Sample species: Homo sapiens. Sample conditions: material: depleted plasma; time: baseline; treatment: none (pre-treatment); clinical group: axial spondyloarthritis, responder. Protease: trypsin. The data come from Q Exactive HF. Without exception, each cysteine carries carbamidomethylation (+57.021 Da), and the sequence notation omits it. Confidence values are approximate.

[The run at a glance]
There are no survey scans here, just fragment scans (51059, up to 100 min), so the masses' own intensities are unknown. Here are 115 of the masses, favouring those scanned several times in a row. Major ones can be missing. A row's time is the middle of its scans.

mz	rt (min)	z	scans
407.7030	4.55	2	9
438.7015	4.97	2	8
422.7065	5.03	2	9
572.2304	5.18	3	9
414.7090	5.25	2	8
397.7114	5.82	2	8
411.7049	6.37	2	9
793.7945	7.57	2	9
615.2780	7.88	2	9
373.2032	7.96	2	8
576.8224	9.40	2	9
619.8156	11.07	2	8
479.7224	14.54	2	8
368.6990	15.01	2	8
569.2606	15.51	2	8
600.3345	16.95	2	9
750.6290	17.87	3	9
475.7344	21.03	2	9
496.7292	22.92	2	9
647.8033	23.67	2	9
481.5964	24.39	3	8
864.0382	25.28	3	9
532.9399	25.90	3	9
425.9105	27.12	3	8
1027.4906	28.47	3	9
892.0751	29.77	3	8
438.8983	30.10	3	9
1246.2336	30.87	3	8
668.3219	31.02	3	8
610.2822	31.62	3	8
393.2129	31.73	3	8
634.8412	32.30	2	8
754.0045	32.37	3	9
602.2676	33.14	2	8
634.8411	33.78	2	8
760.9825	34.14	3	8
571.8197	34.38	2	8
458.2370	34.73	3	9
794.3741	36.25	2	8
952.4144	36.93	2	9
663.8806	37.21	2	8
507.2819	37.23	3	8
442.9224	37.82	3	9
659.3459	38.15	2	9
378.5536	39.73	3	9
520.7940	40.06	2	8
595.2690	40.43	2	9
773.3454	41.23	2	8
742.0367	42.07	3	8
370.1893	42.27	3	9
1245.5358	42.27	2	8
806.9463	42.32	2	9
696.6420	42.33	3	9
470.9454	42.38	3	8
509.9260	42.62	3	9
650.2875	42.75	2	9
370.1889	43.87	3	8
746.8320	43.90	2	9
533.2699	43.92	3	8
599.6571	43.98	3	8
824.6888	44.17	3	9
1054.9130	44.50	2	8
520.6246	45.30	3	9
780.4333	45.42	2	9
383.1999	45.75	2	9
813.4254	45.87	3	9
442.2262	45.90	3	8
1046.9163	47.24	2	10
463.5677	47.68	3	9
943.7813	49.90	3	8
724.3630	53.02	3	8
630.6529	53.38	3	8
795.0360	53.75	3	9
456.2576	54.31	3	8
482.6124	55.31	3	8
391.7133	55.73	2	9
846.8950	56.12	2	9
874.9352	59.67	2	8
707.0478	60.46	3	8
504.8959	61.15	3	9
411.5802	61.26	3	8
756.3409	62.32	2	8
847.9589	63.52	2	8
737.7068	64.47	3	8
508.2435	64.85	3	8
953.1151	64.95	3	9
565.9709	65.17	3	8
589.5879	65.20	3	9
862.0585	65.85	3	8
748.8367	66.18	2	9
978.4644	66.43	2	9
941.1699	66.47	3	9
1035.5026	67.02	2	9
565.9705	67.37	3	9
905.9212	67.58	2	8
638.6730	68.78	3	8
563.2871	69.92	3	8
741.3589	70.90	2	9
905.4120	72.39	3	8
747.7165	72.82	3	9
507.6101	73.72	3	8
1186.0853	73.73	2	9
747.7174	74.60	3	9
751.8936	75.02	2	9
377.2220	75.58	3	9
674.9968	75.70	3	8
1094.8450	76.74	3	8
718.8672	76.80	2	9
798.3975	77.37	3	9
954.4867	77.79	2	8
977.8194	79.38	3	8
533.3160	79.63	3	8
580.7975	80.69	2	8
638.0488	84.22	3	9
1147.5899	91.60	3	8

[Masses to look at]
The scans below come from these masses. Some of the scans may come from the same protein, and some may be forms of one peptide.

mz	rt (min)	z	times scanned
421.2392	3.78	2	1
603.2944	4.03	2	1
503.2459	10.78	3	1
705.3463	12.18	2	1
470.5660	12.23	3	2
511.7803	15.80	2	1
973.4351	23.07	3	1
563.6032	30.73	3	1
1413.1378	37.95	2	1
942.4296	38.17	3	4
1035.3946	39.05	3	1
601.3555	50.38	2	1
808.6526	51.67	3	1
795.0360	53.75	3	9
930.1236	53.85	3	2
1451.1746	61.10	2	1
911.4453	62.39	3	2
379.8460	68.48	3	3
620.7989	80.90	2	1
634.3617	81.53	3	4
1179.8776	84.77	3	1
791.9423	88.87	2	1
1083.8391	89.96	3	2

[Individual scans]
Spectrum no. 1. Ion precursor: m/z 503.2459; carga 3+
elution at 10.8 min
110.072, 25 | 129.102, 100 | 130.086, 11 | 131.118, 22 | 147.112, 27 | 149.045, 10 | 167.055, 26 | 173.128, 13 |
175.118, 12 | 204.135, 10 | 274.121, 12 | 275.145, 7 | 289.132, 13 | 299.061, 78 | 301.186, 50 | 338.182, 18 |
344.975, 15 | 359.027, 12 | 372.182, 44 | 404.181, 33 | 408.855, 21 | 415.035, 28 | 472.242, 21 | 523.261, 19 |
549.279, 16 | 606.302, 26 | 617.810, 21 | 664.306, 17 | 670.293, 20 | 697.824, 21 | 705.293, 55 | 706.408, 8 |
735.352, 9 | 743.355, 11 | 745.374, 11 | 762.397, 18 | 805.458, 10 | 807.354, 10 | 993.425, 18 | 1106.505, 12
Proposed peptide: LCKIEEADCKNK [secure, 99%]
Peak labels: {"y(1)-H2O": 129.102, "y(1)-NH3": 130.086, "y(1)": 147.112, "b(2)": 274.121, "y(4)++": 275.145, "y(4)": 549.279, "y(10)++": 617.810, "y(5)": 664.306, "y(11)++": 697.824, "y(6)": 735.352, "y(8)": 993.425, "y(9)": 1106.505}

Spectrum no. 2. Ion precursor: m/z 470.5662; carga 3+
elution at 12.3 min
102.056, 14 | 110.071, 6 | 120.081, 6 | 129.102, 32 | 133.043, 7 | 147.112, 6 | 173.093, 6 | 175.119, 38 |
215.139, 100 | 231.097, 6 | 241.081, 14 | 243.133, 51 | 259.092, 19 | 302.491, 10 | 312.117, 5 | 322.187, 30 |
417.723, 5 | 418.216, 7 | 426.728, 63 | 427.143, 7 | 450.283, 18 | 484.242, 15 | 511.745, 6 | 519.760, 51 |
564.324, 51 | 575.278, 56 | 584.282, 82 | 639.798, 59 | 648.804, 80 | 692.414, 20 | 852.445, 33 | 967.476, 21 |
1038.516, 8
Proposed peptide: IEEADCKNKFR [secure, 99%]
Peak labels: {"Imm-E": 102.056, "Imm-F": 120.081, "Imm-C(cam)": 133.043, "y(1)": 175.119, "a(2)": 215.139, "int(EE-CO)": 231.097, "int(EE-H2O)": 241.081, "b(2)": 243.133, "int(EE)": 259.092, "y(2)": 322.187, "y(6)-NH3++": 418.216, "y(6)++": 426.728, "y(3)": 450.283, "y(7)++": 484.242, "y(8)++": 519.760, "y(4)": 564.324, "y(9)-H2O++": 575.278, "y(9)++": 584.282, "y(10)-H2O++": 639.798, "y(10)++": 648.804, "y(5)": 692.414, "y(6)": 852.445, "y(7)": 967.476, "y(8)": 1038.516}

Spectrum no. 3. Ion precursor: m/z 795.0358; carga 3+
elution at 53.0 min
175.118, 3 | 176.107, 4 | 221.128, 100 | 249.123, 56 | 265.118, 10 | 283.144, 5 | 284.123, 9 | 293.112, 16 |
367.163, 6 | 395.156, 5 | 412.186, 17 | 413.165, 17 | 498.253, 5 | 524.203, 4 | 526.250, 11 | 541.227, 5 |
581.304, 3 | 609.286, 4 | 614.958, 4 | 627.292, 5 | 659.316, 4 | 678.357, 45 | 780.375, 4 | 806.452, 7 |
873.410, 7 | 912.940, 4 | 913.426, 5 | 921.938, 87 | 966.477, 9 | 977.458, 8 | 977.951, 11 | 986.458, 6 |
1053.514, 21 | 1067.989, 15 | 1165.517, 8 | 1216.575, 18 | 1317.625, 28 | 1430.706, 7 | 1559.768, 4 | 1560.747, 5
Proposed peptide: TFYEPGEEITYSCKPGYVSR [secure, 99%]
Peak labels: {"y(1)": 175.118, "a(2)": 221.128, "b(2)": 249.123, "int(TY)": 265.118, "int(EPG)": 284.123, "int(YE)": 293.112, "b(3)": 412.186, "int(EPGE)": 413.165, "int(PGEEI)": 526.250, "b(4)": 541.227, "y(5)": 581.304, "y(11)++": 659.316, "y(6)": 678.357, "y(13)++": 780.375, "y(7)": 806.452, "y(15)++": 873.410, "y(16)-H2O++": 912.940, "y(16)-NH3++": 913.426, "y(16)++": 921.938, "y(8)": 966.477, "y(17)-H2O++": 977.458, "y(17)-NH3++": 977.951, "y(17)++": 986.458, "y(9)": 1053.514, "y(18)++": 1067.989, "y(10)": 1216.575, "y(11)": 1317.625, "y(12)": 1430.706}

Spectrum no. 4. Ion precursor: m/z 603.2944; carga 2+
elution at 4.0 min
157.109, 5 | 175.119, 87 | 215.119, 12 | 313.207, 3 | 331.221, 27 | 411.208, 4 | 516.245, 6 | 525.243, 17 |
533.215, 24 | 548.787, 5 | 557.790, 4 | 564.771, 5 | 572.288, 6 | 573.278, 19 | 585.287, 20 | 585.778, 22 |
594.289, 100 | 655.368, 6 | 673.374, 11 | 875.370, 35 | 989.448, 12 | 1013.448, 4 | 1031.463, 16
Proposed peptide: RCTDAVGDRR [probable, 90%]
Peak labels: {"y(1)-H2O": 157.109, "y(1)": 175.119, "y(2)": 331.221, "b(9)++": 516.245, "y(9)++": 525.243, "b(4)": 533.215, "precursor-H2O++": 594.289, "y(6)-H2O": 655.368, "y(6)": 673.374, "b(8)": 875.370, "b(9)": 1031.463}

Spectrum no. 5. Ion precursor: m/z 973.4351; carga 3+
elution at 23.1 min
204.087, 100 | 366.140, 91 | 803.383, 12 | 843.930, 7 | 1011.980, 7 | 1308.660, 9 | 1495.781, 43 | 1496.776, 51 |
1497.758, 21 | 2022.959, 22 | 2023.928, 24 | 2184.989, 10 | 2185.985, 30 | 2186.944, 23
Proposed peptide: unknown

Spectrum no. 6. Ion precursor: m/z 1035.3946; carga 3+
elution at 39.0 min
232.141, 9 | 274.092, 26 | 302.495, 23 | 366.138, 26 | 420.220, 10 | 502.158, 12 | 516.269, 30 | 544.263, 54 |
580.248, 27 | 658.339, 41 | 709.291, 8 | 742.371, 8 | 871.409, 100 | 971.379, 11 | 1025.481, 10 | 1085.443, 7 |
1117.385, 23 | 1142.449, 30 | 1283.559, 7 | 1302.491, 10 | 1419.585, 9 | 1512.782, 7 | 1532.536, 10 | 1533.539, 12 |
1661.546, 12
Proposed peptide: RQCVPTEPCEDAEDDCGNDFQ(+0.98)CSTGR [probable, 90%]
Peak labels: {"y(2)": 232.141, "y(4)": 420.220, "int(PCED)": 502.158, "a(4)": 516.269, "b(4)": 544.263, "y(5)": 580.248, "y(6)": 709.291, "b(6)": 742.371, "b(7)": 871.409, "y(8)": 971.379, "y(9)": 1085.443, "y(19)++": 1117.385, "y(10)": 1142.449, "y(11)": 1302.491, "y(13)": 1532.536, "y(13) iso1": 1533.539}

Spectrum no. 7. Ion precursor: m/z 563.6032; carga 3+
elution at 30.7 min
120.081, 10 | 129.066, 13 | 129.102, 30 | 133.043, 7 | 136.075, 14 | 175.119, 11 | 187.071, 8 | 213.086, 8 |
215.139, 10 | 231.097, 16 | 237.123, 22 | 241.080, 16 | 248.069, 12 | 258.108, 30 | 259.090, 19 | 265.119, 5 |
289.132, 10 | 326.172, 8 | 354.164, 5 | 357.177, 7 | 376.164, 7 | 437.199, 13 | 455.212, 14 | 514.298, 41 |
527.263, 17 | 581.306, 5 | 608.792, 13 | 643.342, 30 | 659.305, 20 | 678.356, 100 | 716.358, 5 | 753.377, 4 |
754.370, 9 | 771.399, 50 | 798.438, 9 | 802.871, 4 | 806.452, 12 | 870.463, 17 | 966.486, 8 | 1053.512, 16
Against scan 3, the neutral mass is about 694.30 Da lighter. Shared peaks include that scan's y(1), y(5), y(6), y(7), y(8), y(9) and y(11)++.
Proposed peptide: EEITYSCKPGYVSR [secure, 99%]
Peak labels: {"Imm-C(cam)": 133.043, "Imm-Y": 136.075, "y(1)": 175.119, "int(IT)": 215.139, "a(2)": 231.097, "int(TY-CO)": 237.123, "b(2)-H2O": 241.080, "int(SC)": 248.069, "b(2)": 259.090, "int(TY)": 265.119, "int(CK)": 289.132, "b(3)-H2O": 354.164, "int(SCK)": 376.164, "b(4)-H2O": 455.212, "y(9)++": 527.263, "y(5)": 581.306, "y(10)++": 608.792, "y(11)++": 659.305, "y(6)": 678.356, "y(7)": 806.452, "y(8)": 966.486, "y(9)": 1053.512}

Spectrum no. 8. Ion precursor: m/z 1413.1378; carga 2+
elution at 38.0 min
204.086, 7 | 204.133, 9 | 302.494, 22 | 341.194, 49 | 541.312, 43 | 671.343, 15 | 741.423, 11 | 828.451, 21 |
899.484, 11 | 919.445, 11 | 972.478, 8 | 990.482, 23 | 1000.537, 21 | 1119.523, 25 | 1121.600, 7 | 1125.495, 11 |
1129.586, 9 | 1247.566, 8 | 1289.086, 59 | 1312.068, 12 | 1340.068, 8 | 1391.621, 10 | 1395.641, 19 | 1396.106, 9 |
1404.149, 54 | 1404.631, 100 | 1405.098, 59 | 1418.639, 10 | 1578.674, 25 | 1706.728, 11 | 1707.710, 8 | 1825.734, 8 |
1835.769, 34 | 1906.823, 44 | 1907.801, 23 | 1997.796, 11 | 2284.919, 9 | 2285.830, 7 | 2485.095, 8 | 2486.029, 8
Proposed peptide: FTPTETNKAEQCCEETASSISLHGK [secure, 99%]
Peak labels: {"y(2)": 204.133, "y(3)": 341.194, "y(5)": 541.312, "y(7)": 741.423, "y(8)": 828.451, "y(9)": 899.484, "b(8)": 919.445, "b(9)-H2O": 972.478, "b(9)": 990.482, "y(10)": 1000.537, "b(10)": 1119.523, "y(20)++": 1125.495, "y(11)": 1129.586, "b(11)": 1247.566, "y(23)++": 1289.086, "b(24)++": 1340.068, "precursor-H2O++": 1404.149, "precursor-NH3++": 1404.631, "y(13)": 1418.639, "y(14)": 1578.674, "y(15)": 1706.728, "b(15)": 1825.734, "y(16)": 1835.769, "y(17)": 1906.823, "b(17)": 1997.796, "b(20)": 2284.919, "b(22)": 2485.095}

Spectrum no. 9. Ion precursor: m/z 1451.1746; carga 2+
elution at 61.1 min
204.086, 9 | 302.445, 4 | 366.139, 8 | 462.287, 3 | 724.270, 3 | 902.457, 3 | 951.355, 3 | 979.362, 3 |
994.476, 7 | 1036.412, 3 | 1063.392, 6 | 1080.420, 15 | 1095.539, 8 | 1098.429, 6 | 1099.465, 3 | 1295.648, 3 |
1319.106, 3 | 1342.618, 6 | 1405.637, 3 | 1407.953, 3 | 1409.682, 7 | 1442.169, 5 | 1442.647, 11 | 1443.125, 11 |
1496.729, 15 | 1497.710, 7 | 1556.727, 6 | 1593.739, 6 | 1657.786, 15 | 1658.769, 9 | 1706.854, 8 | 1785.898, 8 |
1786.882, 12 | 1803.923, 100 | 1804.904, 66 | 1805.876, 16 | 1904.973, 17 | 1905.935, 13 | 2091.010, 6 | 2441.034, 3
Proposed peptide: YTCQGNSWTPPISNSLTCEKDTLTK [secure, 99%]
Peak labels: {"y(4)": 462.287, "b(6)": 724.270, "y(16)++": 902.457, "b(8)-H2O": 979.362, "y(8)": 994.476, "b(9)-H2O": 1080.420, "y(9)": 1095.539, "b(9)": 1098.429, "y(11)": 1295.648, "y(23)++": 1319.106, "b(12)": 1405.637, "y(12)": 1409.682, "precursor-H2O++": 1442.169, "precursor-NH3++": 1442.647, "y(13)": 1496.729, "y(15)": 1706.854, "y(16)-H2O": 1785.898, "y(16)-NH3": 1786.882, "y(16)": 1803.923, "y(17)": 1904.973, "y(18)": 2091.010}

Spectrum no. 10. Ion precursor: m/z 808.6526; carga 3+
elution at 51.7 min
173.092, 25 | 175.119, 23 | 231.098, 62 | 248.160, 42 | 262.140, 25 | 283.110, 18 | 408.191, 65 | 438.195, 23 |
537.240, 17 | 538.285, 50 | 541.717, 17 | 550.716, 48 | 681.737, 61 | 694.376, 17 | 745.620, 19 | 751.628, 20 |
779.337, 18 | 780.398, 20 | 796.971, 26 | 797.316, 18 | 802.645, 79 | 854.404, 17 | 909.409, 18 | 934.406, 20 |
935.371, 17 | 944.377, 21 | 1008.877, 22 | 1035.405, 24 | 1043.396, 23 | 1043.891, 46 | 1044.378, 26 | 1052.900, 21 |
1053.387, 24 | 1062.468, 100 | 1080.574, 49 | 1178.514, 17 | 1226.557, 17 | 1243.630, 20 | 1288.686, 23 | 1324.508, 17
Proposed peptide: ATFGCHDGYSLDGPEEIECTK + a calcium ion in place of two protons (+37.947 Da) (site open) [uncertain, 40%]
Peak labels: {"b(2)": 173.092, "y(2)": 248.160, "y(3)": 408.191, "y(4)": 537.240, "b(12)++": 681.737, "precursor-H2O+++": 802.645, "b(17)-H2O++": 935.371, "b(17)++": 944.377, "b(18)++": 1008.877, "y(18)-H2O++": 1043.891, "y(18)-NH3++": 1044.378, "y(18)++": 1052.900, "y(9)": 1062.468}

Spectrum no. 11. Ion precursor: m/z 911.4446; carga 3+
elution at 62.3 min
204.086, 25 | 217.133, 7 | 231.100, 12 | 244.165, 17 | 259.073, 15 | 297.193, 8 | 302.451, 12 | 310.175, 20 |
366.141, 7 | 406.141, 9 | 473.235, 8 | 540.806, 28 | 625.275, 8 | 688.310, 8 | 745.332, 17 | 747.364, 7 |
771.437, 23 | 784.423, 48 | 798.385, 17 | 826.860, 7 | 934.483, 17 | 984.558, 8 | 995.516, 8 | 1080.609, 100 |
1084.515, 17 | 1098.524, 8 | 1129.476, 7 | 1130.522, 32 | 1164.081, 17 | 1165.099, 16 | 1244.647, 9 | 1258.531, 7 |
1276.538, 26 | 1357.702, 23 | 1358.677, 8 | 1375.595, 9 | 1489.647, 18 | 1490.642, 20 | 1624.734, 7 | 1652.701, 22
Proposed peptide: none found

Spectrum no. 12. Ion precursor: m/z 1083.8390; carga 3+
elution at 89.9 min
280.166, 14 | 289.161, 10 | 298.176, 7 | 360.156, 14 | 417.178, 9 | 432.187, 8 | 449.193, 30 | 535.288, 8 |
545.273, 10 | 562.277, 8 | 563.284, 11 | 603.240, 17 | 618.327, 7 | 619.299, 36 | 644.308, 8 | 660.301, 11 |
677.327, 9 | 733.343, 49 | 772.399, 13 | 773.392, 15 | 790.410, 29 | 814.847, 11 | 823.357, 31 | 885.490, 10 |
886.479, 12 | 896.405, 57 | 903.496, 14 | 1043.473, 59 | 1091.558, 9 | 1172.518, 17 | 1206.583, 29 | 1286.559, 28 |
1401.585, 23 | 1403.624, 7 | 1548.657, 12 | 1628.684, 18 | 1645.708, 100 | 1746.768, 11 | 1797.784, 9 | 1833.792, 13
Proposed peptide: TAGYGINILGMDPLSTPFDNEFYNGLCNR [secure, 99%]
Peak labels: {"int(PLS-H2O)": 280.166, "y(2)": 289.161, "int(PLS)": 298.176, "int(PFD)": 360.156, "int(LGMD)": 417.178, "b(5)-H2O": 432.187, "y(3)": 449.193, "a(6)": 535.288, "b(6)-H2O": 545.273, "y(4)": 562.277, "b(6)": 563.284, "int(PFDNE)": 603.240, "y(5)": 619.299, "b(7)-NH3": 660.301, "b(7)": 677.327, "y(6)": 733.343, "b(8)-H2O": 772.399, "b(8)": 790.410, "y(13)-NH3++": 814.847, "y(13)++": 823.357, "b(9)-H2O": 885.490, "y(7)": 896.405, "b(9)": 903.496, "y(8)": 1043.473, "b(11)": 1091.558, "y(9)": 1172.518, "b(12)": 1206.583, "y(10)": 1286.559, "y(11)": 1401.585, "y(12)": 1548.657, "y(13)-NH3": 1628.684, "y(13)": 1645.708, "y(14)": 1746.768, "y(15)": 1833.792}

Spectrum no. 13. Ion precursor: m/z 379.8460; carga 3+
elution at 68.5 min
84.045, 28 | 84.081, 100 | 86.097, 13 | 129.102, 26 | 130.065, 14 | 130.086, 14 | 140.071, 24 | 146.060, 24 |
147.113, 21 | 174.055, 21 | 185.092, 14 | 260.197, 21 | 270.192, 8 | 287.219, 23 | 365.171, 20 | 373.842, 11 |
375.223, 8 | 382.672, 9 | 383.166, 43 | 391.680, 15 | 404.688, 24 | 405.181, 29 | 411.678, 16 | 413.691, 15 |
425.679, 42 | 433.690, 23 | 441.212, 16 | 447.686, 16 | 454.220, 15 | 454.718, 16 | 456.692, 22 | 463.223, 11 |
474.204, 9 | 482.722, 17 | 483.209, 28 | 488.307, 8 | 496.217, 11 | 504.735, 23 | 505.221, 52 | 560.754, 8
Proposed peptide: KVNERDVPK plus an iron(III) ion in place of three protons (+52.911 Da), site not determined [outside chance, 25%]
Peak labels: {"Imm-K-NH3": 84.081, "y(1)-H2O": 129.102, "y(1)-NH3": 130.086, "y(1)": 147.113, "precursor-H2O+++": 373.842, "b(7)++": 447.686, "b(8)++": 496.217, "y(8)++": 505.221}

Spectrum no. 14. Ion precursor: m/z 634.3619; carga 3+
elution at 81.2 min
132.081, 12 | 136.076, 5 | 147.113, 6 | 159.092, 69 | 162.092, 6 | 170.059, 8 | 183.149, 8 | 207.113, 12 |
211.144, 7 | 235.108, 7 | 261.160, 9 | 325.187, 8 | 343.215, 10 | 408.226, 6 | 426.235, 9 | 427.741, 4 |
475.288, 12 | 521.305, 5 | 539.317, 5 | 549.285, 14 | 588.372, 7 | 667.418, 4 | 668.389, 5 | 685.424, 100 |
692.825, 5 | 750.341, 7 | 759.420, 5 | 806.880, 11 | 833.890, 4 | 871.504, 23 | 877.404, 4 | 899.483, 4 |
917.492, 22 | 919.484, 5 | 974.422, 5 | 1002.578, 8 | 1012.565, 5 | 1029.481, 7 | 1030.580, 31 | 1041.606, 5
Proposed peptide: KFICPLTGLWPINTLK [secure, 99%]
Peak labels: {"y(1)": 147.113, "Imm-W": 159.092, "int(PL-CO)": 183.149, "int(PL)": 211.144, "int(FI)": 261.160, "int(PIN)": 325.187, "y(6)++": 343.215, "int(PINT)": 426.235, "y(7)-NH3++": 427.741, "y(4)": 475.288, "y(9)++": 521.305, "int(PINTL)": 539.317, "b(4)": 549.285, "y(5)": 588.372, "y(6)-H2O": 667.418, "y(6)": 685.424, "b(6)": 759.420, "y(7)": 871.504, "b(8)-H2O": 899.483, "b(8)": 917.492, "a(9)": 1002.578, "b(9)-H2O": 1012.565, "b(9)": 1030.580, "y(9)": 1041.606}

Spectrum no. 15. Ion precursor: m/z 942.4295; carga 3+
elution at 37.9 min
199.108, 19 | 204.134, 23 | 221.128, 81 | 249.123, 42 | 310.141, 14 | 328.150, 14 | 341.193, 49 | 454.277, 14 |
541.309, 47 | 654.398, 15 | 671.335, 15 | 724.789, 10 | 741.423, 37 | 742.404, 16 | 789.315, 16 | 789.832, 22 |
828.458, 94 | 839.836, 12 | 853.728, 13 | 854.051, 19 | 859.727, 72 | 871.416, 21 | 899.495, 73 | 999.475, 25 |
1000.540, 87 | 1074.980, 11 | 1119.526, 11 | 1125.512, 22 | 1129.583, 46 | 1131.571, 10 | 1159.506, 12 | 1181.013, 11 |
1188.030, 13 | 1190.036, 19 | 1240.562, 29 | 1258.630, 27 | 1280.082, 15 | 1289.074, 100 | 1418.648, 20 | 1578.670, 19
Same neutral mass as scan 8, in a different charge state and at about the same time. Recurring here: scan 8's y(8), y(9), y(10), y(11), y(13), y(14), y(20)++ and y(23)++.
Proposed peptide: FTPTETNKAEQCCEETASSISLHGK [secure, 99%]
Peak labels: {"int(TP)": 199.108, "y(2)": 204.134, "a(2)": 221.128, "b(2)": 249.123, "int(PTE-H2O)": 310.141, "int(PTE)": 328.150, "y(3)": 341.193, "y(4)": 454.277, "y(5)": 541.309, "y(6)": 654.398, "int(PTETNK)": 671.335, "y(7)": 741.423, "y(8)": 828.458, "b(14)-H2O++": 839.836, "y(23)+++": 859.727, "y(9)": 899.495, "y(10)": 1000.540, "y(19)++": 1074.980, "b(10)": 1119.526, "y(20)++": 1125.512, "y(11)": 1129.583, "y(21)-H2O++": 1181.013, "y(21)++": 1190.036, "y(22)++": 1240.562, "y(12)": 1258.630, "y(23)-H2O++": 1280.082, "y(23)++": 1289.074, "y(13)": 1418.648, "y(14)": 1578.670}

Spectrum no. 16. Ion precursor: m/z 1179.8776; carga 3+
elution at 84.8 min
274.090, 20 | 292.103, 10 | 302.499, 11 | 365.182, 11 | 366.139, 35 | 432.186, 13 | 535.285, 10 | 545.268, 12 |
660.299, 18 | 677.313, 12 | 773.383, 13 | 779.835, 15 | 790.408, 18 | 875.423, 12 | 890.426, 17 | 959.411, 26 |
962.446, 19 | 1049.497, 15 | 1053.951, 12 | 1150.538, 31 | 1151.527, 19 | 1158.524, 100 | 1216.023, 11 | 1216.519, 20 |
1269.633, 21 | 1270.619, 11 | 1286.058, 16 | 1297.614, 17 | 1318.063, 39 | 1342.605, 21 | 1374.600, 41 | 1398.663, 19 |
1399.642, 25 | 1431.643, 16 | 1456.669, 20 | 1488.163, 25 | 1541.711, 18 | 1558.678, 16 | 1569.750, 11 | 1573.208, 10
Proposed peptide: TAGYGINILGM(+15.99)DPLSTPFDNEFYN(+0.98)GLCNRDR [favoured, 80%] / TAGYGINILGM(+15.99)DPLSTPFDN(+0.98)EFYNGLCNRDR [outside chance, 5%]
Peak labels, assuming the first: {"b(5)-H2O": 432.186, "b(6)-H2O": 545.268, "b(7)-NH3": 660.299, "b(7)": 677.313, "b(8)-NH3": 773.383, "y(12)++": 779.835, "b(8)": 790.408, "y(7)": 890.426, "y(15)++": 959.411, "y(19)++": 1158.524, "y(20)++": 1216.023, "y(20)++ iso1": 1216.519, "y(22)-CH4SO++": 1286.058, "y(22)++": 1318.063, "y(23)-CH4SO++": 1342.605, "y(23)++": 1374.600, "y(25)++": 1488.163, "y(12)": 1558.678, "y(27)++": 1573.208}

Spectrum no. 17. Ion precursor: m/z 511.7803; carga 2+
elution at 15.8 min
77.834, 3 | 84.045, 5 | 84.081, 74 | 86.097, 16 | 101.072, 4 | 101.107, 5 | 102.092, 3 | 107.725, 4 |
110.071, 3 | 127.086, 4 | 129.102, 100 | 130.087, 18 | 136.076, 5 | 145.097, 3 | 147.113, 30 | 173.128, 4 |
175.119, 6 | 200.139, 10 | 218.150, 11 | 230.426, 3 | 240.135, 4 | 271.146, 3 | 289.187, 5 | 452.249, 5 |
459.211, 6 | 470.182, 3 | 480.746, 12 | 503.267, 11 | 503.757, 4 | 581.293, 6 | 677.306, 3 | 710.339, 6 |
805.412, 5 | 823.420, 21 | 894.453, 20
Proposed peptide: KALQ(+0.98)EYAAK [secure, 99%]
Peak labels: {"Imm-E-H2O": 84.045, "Imm-K-NH3": 84.081, "Imm-L/I": 86.097, "a(1)": 101.107, "y(1)-H2O": 129.102, "y(1)-NH3": 130.087, "Imm-Y": 136.076, "y(1)": 147.113, "b(2)": 200.139, "y(2)": 218.150, "y(3)": 289.187, "y(4)": 452.249, "precursor-NH3++": 503.267, "y(5)": 581.293, "y(6)": 710.339, "b(7)": 805.412, "y(7)": 823.420, "y(8)": 894.453}

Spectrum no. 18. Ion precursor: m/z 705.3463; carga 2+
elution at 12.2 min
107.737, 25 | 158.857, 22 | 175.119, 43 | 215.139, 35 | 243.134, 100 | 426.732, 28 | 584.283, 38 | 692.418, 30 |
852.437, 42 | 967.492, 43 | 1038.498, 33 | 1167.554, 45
Same neutral mass as scan 2, in a different charge state and at about the same time. Recurring here: that scan's b(2), y(1), y(5), y(6)++ and y(9)++.
Proposed peptide: IEEADCKNKFR [secure, 99%]
Peak labels: {"y(1)": 175.119, "a(2)": 215.139, "b(2)": 243.134, "y(6)++": 426.732, "y(9)++": 584.283, "y(5)": 692.418, "y(9)": 1167.554}

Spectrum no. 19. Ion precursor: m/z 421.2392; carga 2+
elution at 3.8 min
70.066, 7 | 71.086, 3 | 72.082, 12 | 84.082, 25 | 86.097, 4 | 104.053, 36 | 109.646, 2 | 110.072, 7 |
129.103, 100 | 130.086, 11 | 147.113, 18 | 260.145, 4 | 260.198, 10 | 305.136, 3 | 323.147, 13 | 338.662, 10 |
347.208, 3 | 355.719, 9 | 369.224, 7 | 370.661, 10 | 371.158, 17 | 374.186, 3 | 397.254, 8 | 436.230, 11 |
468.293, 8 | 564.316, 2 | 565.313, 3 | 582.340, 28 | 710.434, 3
Proposed peptide: MKNAHLK [secure, 99%]
Peak labels: {"Imm-K-NH3": 84.082, "Imm-L/I": 86.097, "Imm-M": 104.053, "Imm-H": 110.072, "y(1)-H2O": 129.103, "y(1)-NH3": 130.086, "y(1)": 147.113, "b(2)": 260.145, "y(2)": 260.198, "int(NAH)": 323.147, "y(6)-NH3++": 347.208, "y(6)++": 355.719, "b(3)": 374.186, "y(3)": 397.254, "int(NAHL)": 436.230, "y(4)": 468.293, "y(5)-NH3": 565.313, "y(5)": 582.340, "y(6)": 710.434}

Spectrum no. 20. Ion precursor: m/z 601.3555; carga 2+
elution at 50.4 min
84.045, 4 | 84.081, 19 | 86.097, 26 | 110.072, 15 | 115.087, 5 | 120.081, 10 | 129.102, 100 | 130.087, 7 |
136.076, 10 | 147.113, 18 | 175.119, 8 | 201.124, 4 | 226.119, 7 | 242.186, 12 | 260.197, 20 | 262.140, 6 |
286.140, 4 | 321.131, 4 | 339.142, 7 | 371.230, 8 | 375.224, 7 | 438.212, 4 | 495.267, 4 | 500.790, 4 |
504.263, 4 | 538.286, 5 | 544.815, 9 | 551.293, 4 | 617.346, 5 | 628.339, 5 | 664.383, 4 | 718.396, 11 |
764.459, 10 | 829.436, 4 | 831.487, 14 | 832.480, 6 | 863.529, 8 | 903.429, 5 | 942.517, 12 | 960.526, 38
Proposed peptide: LKELTLEDLK [secure, 99%]
Peak labels: {"Imm-E-H2O": 84.045, "Imm-K-NH3": 84.081, "Imm-L/I": 86.097, "y(1)-H2O": 129.102, "y(1)-NH3": 130.087, "y(1)": 147.113, "b(2)": 242.186, "y(2)": 260.197, "b(3)": 371.230, "y(3)": 375.224, "y(4)": 504.263, "y(9)++": 544.815, "y(5)": 617.346, "y(6)": 718.396, "y(7)": 831.487, "b(8)": 942.517, "y(8)": 960.526}

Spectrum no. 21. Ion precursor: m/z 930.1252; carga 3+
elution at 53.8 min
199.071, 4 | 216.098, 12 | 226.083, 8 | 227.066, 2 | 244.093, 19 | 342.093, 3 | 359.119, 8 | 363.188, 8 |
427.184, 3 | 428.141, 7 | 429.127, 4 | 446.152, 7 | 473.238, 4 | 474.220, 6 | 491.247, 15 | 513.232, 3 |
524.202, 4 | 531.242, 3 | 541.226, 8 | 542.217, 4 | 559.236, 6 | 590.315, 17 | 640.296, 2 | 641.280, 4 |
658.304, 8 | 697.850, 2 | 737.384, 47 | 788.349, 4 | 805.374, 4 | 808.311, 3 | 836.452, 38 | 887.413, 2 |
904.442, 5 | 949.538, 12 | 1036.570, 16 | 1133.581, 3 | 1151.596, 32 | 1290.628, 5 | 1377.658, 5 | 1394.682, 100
Proposed peptide: unassigned

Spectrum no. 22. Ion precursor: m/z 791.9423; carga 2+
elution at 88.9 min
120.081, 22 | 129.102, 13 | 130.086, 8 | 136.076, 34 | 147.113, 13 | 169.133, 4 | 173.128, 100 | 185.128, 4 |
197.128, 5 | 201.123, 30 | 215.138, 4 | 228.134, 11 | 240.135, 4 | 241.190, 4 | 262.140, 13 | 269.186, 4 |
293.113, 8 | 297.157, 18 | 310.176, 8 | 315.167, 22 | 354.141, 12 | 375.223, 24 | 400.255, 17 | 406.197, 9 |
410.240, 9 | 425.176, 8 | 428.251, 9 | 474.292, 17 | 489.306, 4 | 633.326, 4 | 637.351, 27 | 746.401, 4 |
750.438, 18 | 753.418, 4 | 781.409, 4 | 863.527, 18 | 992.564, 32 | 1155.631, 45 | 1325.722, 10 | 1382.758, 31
Proposed peptide: SLGGLYELIYVLDK [secure, 99%]
Peak labels: {"y(1)-H2O": 129.102, "y(1)-NH3": 130.086, "Imm-Y": 136.076, "y(1)": 147.113, "a(2)": 173.128, "b(2)": 201.123, "int(LGG)": 228.134, "b(3)-H2O": 240.135, "y(2)": 262.140, "int(YE)": 293.113, "b(4)-H2O": 297.157, "b(4)": 315.167, "y(3)": 375.223, "a(5)": 400.255, "int(LYE)": 406.197, "b(5)-H2O": 410.240, "b(5)": 428.251, "y(4)": 474.292, "int(LIYV)": 489.306, "y(5)": 637.351, "y(6)": 750.438, "y(7)": 863.527, "y(8)": 992.564, "y(9)": 1155.631, "y(11)": 1325.722, "y(12)": 1382.758}

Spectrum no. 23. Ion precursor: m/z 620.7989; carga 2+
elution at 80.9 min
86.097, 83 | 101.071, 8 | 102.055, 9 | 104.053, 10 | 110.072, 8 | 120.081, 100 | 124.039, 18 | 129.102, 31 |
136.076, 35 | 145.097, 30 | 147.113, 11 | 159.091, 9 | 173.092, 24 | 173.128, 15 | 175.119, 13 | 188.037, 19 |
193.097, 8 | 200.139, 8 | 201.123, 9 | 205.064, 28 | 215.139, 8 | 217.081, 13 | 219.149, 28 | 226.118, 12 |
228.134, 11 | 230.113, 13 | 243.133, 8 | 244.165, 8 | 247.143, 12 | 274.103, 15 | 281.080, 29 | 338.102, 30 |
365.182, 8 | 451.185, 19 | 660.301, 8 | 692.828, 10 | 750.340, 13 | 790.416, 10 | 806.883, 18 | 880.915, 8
Proposed peptide: TAGYGINILGM(+15.99)D [favoured, 75%]
Peak labels: {"Imm-L/I": 86.097, "Imm-M": 104.053, "Imm-Y": 136.076, "a(2)": 145.097, "b(2)": 173.092, "y(2)-CH4SO": 217.081, "b(3)": 230.113, "y(3)-CH4SO": 274.103, "y(2)": 281.080, "y(3)": 338.102, "y(4)": 451.185, "b(7)-NH3": 660.301, "b(8)": 790.416}

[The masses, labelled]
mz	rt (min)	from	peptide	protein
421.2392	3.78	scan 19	MKNAHLK	C9
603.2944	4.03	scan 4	RCTDAVGDRR	C9
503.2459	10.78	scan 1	LCKIEEADCKNK	C6
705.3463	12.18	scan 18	IEEADCKNKFR	C6
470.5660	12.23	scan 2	IEEADCKNKFR	C6
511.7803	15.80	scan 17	KALQ(+0.98)EYAAK	C6
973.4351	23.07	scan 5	unknown	-
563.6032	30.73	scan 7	EEITYSCKPGYVSR	APOH
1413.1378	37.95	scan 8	FTPTETNKAEQCCEETASSISLHGK	C9
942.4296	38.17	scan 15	FTPTETNKAEQCCEETASSISLHGK	C9
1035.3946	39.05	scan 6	RQCVPTEPCEDAEDDCGNDFQ(+0.98)CSTGR	C9
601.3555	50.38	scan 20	LKELTLEDLK	CD14
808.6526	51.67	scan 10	ATFGCHDGYSLDGPEEIECTK and a calcium ion in place of two protons (+37.947 Da), position not fixed by the fragments (only a guess)	APOH, if the peptide is right
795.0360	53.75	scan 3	TFYEPGEEITYSCKPGYVSR	APOH
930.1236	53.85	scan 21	unknown	-
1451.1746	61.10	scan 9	YTCQGNSWTPPISNSLTCEKDTLTK	C6
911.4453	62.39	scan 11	unknown	-
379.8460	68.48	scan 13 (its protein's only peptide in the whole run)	KVNERDVPK plus an iron(III) ion in place of three protons (+52.911 Da), site not determined (only a guess)	SCEL, if the peptide is right (rests on one peptide)
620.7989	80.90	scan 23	TAGYGINILGM(+15.99)D (uncertain)	C9, if the peptide is right
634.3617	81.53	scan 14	KFICPLTGLWPINTLK	APOH
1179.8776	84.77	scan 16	TAGYGINILGM(+15.99)DPLSTPFDNEFYN(+0.98)GLCNRDR (site uncertain)	C9
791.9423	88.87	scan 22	SLGGLYELIYVLDK	C9
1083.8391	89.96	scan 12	TAGYGINILGMDPLSTPFDNEFYNGLCNR	C9

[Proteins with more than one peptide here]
- Scans 1, 2, 9, 17 and 18: 4 peptides of Complement component C6 (C6, P13671). These scans cover residues 132-145, 509-517 and 744-768 of its 934 residues.
- Scans 3, 7 and 14: 3 peptides of Beta-2-glycoprotein 1 (APOH, P02749). These scans cover residues 39-58 and 63-78 of its 345 residues. Scan 10 may belong here too.
- Scans 4, 6, 8, 12, 15, 16, 19 and 22: 7 peptides of Complement component C9 (C9, P02748). These scans cover residues 77-111, 155-185, 243-267, 351-364 and 484-490 of its 559 residues. Scan 23 may belong here too.